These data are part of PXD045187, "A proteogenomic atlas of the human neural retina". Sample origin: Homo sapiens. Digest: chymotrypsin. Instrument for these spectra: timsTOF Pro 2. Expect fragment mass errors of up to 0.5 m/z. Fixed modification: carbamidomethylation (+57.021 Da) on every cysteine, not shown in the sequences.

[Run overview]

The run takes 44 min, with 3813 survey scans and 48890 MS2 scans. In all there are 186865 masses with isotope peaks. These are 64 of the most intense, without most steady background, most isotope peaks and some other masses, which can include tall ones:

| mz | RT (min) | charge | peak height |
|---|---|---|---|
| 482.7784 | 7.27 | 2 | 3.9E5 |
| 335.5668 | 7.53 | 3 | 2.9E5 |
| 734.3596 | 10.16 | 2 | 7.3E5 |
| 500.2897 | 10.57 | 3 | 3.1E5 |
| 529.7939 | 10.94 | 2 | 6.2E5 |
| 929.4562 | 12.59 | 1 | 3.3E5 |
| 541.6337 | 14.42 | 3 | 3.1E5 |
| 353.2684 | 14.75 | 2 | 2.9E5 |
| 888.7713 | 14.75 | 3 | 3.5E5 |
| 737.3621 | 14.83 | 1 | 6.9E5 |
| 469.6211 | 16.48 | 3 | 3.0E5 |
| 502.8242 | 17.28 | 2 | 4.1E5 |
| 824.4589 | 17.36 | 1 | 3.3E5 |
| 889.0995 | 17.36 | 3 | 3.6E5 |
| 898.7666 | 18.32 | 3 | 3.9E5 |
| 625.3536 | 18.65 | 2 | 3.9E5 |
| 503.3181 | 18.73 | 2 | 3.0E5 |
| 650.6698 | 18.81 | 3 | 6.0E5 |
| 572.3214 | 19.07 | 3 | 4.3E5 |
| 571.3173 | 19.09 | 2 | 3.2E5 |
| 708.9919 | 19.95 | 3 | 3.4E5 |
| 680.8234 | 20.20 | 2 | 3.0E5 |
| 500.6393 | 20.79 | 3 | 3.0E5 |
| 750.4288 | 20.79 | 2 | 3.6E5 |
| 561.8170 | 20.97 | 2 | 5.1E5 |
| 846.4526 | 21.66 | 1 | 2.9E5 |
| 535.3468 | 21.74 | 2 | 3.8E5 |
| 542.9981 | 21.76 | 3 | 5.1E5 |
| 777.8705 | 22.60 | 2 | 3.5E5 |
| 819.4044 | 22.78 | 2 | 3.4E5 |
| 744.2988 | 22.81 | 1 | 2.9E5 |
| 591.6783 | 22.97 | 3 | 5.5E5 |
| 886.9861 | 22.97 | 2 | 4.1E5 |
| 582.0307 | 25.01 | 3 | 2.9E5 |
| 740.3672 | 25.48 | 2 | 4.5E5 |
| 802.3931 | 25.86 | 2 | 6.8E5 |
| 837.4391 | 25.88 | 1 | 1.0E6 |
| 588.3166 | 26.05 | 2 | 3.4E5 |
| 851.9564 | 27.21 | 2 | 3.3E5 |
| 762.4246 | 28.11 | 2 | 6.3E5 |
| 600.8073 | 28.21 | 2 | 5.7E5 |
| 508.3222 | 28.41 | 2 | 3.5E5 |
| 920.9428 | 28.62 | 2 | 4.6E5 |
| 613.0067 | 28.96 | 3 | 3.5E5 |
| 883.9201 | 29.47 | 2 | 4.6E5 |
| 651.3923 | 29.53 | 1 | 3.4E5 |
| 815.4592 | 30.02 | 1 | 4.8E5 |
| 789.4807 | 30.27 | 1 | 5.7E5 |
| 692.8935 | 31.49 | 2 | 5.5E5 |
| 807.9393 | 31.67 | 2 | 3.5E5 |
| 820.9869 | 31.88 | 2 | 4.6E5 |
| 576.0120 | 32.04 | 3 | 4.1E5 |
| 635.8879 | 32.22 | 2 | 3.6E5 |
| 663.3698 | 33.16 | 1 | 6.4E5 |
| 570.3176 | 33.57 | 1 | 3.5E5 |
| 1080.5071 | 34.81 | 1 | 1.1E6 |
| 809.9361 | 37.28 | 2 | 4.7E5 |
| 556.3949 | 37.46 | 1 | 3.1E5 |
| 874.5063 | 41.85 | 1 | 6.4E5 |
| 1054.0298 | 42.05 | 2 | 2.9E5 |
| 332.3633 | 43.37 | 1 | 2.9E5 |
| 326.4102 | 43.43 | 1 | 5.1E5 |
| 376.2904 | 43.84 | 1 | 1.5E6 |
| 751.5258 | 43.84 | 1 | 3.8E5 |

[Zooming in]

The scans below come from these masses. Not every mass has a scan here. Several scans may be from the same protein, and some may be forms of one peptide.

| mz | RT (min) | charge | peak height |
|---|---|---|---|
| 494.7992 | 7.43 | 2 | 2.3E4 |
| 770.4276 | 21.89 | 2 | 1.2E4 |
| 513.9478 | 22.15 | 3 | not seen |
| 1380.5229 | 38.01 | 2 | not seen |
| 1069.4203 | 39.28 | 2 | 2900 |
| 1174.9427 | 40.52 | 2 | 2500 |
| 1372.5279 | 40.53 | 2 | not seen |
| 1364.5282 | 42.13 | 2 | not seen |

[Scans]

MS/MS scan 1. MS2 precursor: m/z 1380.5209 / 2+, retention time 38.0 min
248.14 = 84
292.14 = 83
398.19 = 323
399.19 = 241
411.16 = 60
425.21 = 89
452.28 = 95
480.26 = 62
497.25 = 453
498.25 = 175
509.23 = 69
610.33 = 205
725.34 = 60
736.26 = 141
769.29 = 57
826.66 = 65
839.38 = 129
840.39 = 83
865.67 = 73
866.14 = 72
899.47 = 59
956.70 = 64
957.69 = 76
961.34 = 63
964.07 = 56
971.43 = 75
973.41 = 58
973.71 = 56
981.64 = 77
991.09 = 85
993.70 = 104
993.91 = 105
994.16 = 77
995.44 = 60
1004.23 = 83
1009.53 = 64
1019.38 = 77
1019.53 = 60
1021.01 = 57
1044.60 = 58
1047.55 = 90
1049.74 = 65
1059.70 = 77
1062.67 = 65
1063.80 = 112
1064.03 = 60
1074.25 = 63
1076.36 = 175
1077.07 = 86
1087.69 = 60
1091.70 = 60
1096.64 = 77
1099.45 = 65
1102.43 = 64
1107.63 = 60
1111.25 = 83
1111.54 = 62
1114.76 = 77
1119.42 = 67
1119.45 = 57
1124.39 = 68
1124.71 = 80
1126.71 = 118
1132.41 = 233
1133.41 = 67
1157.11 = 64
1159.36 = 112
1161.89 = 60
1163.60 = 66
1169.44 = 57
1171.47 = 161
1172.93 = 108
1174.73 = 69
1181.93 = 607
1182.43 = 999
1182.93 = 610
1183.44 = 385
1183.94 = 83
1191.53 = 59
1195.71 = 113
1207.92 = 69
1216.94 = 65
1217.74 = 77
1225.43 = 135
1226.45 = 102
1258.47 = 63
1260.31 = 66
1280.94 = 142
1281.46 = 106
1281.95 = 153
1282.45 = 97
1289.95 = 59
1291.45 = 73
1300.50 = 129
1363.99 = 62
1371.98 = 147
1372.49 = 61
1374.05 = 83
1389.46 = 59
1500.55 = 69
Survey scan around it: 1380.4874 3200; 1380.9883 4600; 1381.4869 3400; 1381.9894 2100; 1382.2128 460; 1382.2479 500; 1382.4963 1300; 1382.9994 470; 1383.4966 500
Best match: TGEGM[Oxidation]DEM[Oxidation]EFTEAESNMNDLVSEY
Reliability: fairly high
From: Tubulin beta-4B chain (TUBB4B, P68371) (or a close relative)
Explained peaks:
  398.19 y(3)
  497.25 y(4)
  610.33 y(5)
  725.34 y(6)
  839.38 y(7)
  1171.47 y(10)
  1300.50 y(11)
  1500.55 y(13)
  736.26 b(7)
  1159.36 b(10)
  1260.31 b(11)
  1389.46 b(12)
  480.26 y(4)-NH3
  498.25 y(4) 13C
  840.39 y(7) 13C

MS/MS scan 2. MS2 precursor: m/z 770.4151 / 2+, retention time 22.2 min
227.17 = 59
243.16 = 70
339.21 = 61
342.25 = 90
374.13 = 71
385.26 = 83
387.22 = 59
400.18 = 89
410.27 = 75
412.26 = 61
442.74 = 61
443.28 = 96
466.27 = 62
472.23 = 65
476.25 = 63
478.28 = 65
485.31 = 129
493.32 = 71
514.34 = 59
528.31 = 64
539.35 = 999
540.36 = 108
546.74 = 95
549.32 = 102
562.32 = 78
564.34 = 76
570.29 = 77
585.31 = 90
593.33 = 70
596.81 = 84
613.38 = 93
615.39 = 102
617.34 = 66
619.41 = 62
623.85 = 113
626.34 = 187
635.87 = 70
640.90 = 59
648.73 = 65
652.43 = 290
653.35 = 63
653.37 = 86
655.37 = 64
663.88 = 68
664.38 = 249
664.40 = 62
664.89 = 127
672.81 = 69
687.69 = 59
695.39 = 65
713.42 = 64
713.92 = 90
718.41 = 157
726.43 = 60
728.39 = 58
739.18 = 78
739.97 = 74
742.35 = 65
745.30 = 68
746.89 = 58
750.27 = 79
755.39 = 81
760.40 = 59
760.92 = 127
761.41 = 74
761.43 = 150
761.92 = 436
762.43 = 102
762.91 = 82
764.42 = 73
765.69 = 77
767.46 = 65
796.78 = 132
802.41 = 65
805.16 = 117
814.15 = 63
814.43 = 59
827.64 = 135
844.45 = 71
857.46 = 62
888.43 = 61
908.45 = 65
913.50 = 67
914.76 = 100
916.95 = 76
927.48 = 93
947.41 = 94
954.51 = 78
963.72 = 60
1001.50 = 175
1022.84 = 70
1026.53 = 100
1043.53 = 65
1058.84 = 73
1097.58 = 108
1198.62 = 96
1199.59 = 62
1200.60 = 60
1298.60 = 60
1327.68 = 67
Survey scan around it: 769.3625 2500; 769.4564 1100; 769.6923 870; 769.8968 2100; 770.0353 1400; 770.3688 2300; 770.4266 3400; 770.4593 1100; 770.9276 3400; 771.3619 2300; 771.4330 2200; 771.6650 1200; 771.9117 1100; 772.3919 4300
Best match: NVKTAVCDIPPRGL
Reliability: high
From: Tubulin beta-4B chain (TUBB4B, P68371) (or a close relative)
Explained peaks:
  539.35 y(5)
  652.43 y(6)
  767.46 y(7)
  927.48 y(8)
  1026.53 y(9)
  1097.58 y(10)
  549.32 y(10)++
  1198.62 y(11)
  663.88 y(12)++
  713.42 y(13)++
  342.25 b(3)
  443.28 b(4)
  514.34 b(5)
  613.38 b(6)
  888.43 b(8)
  1001.50 b(9)
  755.39 b(7)-H2O
  585.31 a(6)
  761.43 precursor-H2O++
  540.36 y(5) 13C
  653.35 y(6) 13C
  1199.59 y(11) 13C

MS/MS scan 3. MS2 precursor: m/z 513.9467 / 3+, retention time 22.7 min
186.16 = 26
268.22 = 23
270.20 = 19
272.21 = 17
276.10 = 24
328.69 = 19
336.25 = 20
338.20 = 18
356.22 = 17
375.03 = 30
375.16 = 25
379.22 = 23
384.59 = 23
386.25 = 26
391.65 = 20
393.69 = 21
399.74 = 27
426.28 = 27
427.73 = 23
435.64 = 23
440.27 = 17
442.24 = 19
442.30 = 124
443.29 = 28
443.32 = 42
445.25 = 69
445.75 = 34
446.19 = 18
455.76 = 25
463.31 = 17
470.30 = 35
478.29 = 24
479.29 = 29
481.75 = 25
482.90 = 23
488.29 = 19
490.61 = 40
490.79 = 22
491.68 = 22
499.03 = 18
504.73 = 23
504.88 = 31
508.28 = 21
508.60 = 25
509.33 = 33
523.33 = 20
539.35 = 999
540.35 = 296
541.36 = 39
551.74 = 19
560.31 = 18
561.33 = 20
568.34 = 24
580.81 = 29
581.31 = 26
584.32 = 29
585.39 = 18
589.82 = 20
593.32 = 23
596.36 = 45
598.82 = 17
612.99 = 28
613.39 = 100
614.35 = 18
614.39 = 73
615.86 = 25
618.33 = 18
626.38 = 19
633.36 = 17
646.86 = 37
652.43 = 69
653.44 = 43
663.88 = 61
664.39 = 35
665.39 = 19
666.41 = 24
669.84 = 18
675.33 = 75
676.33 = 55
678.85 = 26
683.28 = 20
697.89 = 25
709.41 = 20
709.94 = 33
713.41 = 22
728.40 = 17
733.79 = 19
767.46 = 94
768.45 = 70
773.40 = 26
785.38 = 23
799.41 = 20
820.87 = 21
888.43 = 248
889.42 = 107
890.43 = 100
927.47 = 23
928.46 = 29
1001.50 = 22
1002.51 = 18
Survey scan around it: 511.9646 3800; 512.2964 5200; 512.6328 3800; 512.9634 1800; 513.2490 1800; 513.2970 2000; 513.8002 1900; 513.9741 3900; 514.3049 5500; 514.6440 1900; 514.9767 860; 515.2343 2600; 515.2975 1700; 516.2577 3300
The same neutral mass as scan 2, in a different charge state and at about the same time. Recurring here: that scan's b(8), b(9), y(5), y(6), y(7), y(8), y(12)++ and y(13)++.
Best match: NVKTAVCDIPPRGL
Reliability: high
From: Tubulin beta-4B chain (TUBB4B, P68371) (or a close relative)
Explained peaks:
  442.30 y(4)
  539.35 y(5)
  652.43 y(6)
  767.46 y(7)
  927.47 y(8)
  663.88 y(12)++
  713.41 y(13)++
  613.39 b(6)
  773.40 b(7)
  888.43 b(8)
  1001.50 b(9)
  426.28 b(4)-NH3
  596.36 b(6)-NH3
  186.16 a(2)
  540.35 y(5) 13C
  614.35 b(6) 13C
  889.42 b(8) 13C
  1002.51 b(9) 13C

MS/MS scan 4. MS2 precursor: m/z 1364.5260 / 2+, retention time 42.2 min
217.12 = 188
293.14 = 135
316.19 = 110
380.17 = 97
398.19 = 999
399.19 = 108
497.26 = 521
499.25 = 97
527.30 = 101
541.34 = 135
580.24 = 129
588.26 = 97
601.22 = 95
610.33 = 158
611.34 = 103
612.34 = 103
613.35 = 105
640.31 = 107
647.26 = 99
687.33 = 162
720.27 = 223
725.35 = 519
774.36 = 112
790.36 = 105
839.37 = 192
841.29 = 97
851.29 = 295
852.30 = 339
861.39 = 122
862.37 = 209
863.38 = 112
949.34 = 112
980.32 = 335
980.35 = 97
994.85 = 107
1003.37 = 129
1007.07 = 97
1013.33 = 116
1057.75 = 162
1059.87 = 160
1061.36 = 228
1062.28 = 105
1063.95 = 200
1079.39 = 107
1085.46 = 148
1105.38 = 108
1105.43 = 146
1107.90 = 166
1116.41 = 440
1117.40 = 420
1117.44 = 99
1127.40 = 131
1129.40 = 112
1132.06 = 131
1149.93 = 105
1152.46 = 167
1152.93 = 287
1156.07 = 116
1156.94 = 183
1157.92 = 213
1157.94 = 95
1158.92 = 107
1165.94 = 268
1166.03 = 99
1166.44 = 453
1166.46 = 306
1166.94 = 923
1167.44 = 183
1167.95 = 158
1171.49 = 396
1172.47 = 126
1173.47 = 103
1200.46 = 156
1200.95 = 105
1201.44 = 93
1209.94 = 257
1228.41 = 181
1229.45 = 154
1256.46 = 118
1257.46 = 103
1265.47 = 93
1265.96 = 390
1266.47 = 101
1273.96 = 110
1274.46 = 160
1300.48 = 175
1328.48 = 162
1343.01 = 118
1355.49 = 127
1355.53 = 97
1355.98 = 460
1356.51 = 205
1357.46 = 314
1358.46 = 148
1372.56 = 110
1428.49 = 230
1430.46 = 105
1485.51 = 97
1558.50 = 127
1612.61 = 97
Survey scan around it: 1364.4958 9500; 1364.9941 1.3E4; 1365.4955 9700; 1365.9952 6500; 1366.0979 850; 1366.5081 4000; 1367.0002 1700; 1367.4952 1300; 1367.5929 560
Compared with scan 1, the neutral mass is about 31.99 Da lighter. The peaks in common include scan 1's y(3), y(4), y(5), y(6), y(7), y(10) and y(11). Moved by the same mass: scan 1's b(10) to 1127.40, b(11) to 1228.41, b(12) to 1357.46.
Best match: TGEGMDEMEFTEAESNMNDLVSEY
Reliability: high
From: Tubulin beta-4B chain (TUBB4B, P68371) (or a close relative)
Explained peaks:
  398.19 y(3)
  497.26 y(4)
  610.33 y(5)
  725.35 y(6)
  839.37 y(7)
  1171.49 y(10)
  1300.48 y(11)
  720.27 b(7)
  851.29 b(8)
  980.32 b(9)
  1127.40 b(10)
  1228.41 b(11)
  1357.46 b(12)
  1428.49 b(13)
  293.14 y(2)-H2O
  380.17 y(3)-H2O
  1200.46 a(11)
  1355.98 precursor-H2O++
  399.19 y(3) 13C
  1172.47 y(10) 13C
  1229.45 b(11) 13C
  1358.46 b(12) 13C

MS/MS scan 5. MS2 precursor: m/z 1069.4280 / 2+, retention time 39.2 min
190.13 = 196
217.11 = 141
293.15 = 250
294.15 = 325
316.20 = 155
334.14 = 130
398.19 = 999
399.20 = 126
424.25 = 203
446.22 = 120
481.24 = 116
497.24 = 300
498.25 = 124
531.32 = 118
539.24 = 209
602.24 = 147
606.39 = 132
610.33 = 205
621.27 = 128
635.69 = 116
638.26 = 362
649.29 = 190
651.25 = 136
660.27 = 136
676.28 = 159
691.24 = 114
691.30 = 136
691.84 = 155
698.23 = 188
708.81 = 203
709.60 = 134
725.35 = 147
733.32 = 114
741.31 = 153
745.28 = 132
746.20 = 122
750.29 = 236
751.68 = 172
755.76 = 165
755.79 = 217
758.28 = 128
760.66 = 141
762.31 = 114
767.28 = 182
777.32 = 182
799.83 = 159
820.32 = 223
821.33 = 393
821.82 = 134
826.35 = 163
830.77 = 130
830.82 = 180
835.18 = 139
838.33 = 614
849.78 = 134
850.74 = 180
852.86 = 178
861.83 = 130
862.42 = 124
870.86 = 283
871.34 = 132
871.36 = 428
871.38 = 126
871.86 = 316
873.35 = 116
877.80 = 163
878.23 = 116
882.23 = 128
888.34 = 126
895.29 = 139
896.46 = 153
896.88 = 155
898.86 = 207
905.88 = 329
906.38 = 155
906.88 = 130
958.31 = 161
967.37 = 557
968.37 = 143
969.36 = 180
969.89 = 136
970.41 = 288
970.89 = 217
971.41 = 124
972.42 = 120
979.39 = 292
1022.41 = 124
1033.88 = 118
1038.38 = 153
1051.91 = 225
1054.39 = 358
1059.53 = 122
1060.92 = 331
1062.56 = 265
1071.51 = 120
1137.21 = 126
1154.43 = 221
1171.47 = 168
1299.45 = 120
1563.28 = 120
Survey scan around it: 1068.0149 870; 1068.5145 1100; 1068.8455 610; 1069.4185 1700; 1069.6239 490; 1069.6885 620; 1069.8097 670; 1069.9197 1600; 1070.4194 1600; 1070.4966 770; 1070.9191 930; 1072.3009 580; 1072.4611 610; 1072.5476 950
Relative to scan 4, this peptide measures about 590.20 Da lighter. Recurring here: that scan's y(3), y(4), y(5), y(6) and y(10). Moved by the same mass: scan 4's b(11) to 638.26 (b(5) here), b(12) to 767.28 (b(6) here), b(13) to 838.33 (b(7) here).
Best match: EMEFTEAESNMNDLVSEY
Reliability: high
From: Tubulin beta-4B chain (TUBB4B, P68371) (or a close relative)
Explained peaks:
  398.19 y(3)
  497.24 y(4)
  610.33 y(5)
  725.35 y(6)
  970.41 y(8)
  1171.47 y(10)
  638.26 b(5)
  767.28 b(6)
  838.33 b(7)
  967.37 b(8)
  1054.39 b(9)
  1299.45 b(11)
  293.15 y(2)-H2O
  294.15 y(2)-NH3
  1154.43 y(10)-NH3
  820.32 b(7)-H2O
  1060.92 precursor-H2O++
  399.20 y(3) 13C
  498.25 y(4) 13C
  968.37 b(8) 13C

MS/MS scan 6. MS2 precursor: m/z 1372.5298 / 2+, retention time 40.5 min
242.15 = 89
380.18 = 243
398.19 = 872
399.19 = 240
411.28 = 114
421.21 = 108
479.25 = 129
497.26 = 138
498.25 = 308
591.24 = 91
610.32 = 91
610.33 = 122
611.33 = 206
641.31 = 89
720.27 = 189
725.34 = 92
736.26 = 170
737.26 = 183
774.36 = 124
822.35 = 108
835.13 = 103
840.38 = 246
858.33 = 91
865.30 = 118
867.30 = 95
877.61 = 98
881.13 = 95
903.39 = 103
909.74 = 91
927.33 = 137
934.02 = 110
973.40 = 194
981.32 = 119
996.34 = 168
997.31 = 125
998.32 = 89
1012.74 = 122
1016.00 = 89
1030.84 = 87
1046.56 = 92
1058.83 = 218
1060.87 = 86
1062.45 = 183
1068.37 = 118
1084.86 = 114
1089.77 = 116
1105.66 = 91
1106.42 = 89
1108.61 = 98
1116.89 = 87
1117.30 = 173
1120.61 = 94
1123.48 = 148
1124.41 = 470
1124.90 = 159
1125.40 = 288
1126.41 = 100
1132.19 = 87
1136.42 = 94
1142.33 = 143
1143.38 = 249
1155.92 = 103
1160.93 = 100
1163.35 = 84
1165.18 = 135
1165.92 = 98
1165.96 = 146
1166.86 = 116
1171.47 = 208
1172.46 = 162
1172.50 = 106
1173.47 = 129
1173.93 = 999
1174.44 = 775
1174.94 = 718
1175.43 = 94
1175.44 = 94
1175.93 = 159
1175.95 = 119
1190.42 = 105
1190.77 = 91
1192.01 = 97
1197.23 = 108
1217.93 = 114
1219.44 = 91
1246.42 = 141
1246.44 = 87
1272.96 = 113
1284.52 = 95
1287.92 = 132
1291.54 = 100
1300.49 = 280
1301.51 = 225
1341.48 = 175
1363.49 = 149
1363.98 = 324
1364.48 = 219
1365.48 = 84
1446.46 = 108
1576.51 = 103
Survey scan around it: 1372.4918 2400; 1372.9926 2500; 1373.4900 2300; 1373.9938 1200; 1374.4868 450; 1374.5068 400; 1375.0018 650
Against scan 1, the neutral mass is about 15.98 Da lighter. Shared peaks include that scan's y(3), y(4), y(5), y(6), y(10) and y(11). Shifted by that mass: scan 1's b(7) to 720.27, b(10) to 1143.38.
Best match: TGEGMDEM[Oxidation]EFTEAESNMNDLVSEY
Reliability: fairly high
Other contenders: TGEGM[Oxidation]DEMEFTEAESNMNDLVSEY, very low
These differ only in where the modification sits.
From: Tubulin beta-4B chain (TUBB4B, P68371) (or a close relative)
Explained peaks (best match):
  398.19 y(3)
  497.26 y(4)
  610.33 y(5)
  725.34 y(6)
  1171.47 y(10)
  1300.49 y(11)
  591.24 b(6)
  720.27 b(7)
  867.30 b(8)
  996.34 b(9)
  1143.38 b(10)
  380.18 y(3)-H2O
  822.35 y(7)-NH3
  1363.98 precursor-H2O++
  399.19 y(3) 13C
  997.31 b(9) 13C
  1172.46 y(10) 13C
  1301.51 y(11) 13C

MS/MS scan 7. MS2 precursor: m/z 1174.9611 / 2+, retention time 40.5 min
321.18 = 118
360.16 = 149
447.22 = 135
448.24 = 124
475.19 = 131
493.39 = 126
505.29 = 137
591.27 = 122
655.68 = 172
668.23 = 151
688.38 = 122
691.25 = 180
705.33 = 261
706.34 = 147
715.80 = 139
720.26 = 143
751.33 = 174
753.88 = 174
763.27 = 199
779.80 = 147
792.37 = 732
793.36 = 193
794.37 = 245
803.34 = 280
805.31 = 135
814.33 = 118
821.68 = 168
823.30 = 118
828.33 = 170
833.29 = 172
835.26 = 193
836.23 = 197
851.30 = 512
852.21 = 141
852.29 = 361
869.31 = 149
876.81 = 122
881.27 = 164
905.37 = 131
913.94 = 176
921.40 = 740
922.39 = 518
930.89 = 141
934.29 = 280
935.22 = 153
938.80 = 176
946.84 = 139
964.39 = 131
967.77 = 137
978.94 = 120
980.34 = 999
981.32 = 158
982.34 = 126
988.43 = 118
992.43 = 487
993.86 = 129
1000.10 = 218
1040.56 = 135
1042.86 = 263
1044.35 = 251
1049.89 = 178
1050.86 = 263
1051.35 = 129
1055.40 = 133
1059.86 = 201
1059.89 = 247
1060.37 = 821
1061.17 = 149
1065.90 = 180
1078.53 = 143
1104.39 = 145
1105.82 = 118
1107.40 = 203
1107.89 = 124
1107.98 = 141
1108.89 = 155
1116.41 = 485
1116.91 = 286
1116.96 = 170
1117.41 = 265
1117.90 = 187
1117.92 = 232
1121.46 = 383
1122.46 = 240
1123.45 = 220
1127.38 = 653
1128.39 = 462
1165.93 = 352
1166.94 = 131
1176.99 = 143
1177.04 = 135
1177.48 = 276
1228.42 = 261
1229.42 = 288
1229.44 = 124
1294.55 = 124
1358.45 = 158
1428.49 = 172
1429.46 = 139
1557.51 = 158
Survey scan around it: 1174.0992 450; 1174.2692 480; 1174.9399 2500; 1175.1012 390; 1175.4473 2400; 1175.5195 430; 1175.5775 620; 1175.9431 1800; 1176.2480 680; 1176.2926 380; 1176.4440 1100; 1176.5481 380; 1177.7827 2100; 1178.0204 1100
Against scan 4, the neutral mass is about 379.13 Da lighter. Shared peaks include scan 4's b(7), b(8), b(9), b(10), b(11) and b(13). Shifted by that mass: scan 4's y(10) to 792.37 (y(7) here), y(11) to 921.40 (y(8) here).
Best match: TGEGMDEMEFTEAESNMNDLV
Reliability: high
From: Tubulin beta-4B chain (TUBB4B, P68371) (or a close relative)
Explained peaks:
  705.33 y(6)
  792.37 y(7)
  921.40 y(8)
  992.43 y(9)
  1121.46 y(10)
  720.26 b(7)
  851.30 b(8)
  980.34 b(9)
  1127.38 b(10)
  1228.42 b(11)
  1428.49 b(13)
  1557.51 b(14)
  833.29 b(8)-H2O
  823.30 a(8)
  591.27 y(5) or b(6)
  1165.93 precursor-H2O++
  706.34 y(6) 13C
  793.36 y(7) 13C
  852.21 b(8) 13C
  922.39 y(8) 13C
  981.32 b(9) 13C
  1122.46 y(10) 13C
  1128.39 b(10) 13C
  1429.46 b(13) 13C

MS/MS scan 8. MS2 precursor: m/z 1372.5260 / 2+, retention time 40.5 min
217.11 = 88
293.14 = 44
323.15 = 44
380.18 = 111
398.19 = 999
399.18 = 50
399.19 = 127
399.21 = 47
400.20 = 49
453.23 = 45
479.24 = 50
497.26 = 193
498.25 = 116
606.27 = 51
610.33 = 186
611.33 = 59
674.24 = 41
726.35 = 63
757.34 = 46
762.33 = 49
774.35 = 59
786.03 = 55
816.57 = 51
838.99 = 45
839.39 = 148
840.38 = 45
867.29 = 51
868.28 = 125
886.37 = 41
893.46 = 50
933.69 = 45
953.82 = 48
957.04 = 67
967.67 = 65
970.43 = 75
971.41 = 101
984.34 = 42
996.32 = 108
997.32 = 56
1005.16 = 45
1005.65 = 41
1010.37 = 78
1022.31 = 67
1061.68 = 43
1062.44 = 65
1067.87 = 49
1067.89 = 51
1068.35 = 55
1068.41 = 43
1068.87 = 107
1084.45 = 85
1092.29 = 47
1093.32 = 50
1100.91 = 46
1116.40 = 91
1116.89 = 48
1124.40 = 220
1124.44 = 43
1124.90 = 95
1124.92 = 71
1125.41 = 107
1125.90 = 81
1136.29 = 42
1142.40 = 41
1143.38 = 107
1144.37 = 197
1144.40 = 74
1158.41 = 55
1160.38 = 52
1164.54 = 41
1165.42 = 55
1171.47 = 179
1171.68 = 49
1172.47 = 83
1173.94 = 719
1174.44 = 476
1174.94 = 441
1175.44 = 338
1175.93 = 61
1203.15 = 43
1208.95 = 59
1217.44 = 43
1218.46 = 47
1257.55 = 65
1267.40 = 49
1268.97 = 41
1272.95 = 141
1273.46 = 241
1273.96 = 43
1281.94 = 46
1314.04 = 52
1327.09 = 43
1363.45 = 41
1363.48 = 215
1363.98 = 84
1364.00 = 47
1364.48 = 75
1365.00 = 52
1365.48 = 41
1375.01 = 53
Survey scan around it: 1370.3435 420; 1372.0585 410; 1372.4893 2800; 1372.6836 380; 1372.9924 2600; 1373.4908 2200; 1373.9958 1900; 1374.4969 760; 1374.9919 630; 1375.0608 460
Best match: TGEGMDEM[Oxidation]EFTEAESNMNDLVSEY
Reliability: low
Other contenders: TGEGM[Oxidation]DEMEFTEAESNMNDLVSEY, low
These differ only in where the modification sits.
From: Tubulin beta-4B chain (TUBB4B, P68371) (or a close relative)
Explained peaks (best match):
  398.19 y(3)
  497.26 y(4)
  610.33 y(5)
  839.39 y(7)
  970.43 y(8)
  1084.45 y(9)
  1171.47 y(10)
  867.29 b(8)
  996.32 b(9)
  1143.38 b(10)
  293.14 y(2)-H2O
  380.18 y(3)-H2O
  479.24 y(4)-H2O
  1363.48 precursor-H2O++
  399.18 y(3) 13C
  611.33 y(5) 13C
  840.38 y(7) 13C
  997.32 b(9) 13C

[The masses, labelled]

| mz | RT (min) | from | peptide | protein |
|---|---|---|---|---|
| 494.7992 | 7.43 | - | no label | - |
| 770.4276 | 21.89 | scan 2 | NVKTAVCDIPPRGL | TUBB4B (or a close relative) |
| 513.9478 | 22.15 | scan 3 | NVKTAVCDIPPRGL | TUBB4B (or a close relative) |
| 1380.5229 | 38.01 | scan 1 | TGEGM[Oxidation]DEM[Oxidation]EFTEAESNMNDLVSEY | TUBB4B (or a close relative) |
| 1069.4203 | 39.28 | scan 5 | EMEFTEAESNMNDLVSEY | TUBB4B (or a close relative) |
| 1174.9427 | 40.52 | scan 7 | TGEGMDEMEFTEAESNMNDLV | TUBB4B (or a close relative) |
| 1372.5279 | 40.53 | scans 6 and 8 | TGEGMDEM[Oxidation]EFTEAESNMNDLVSEY (site uncertain) | TUBB4B (or a close relative) |
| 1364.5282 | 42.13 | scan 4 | TGEGMDEMEFTEAESNMNDLVSEY | TUBB4B (or a close relative) |

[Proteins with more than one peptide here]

- Scans 1, 2, 3, 4, 5, 6, 7 and 8: 4 peptides of Tubulin beta-4B chain (TUBB4B, P68371). These scans cover residues 348-361 and 399-422 of its 445 residues. Each could also come from a close relative.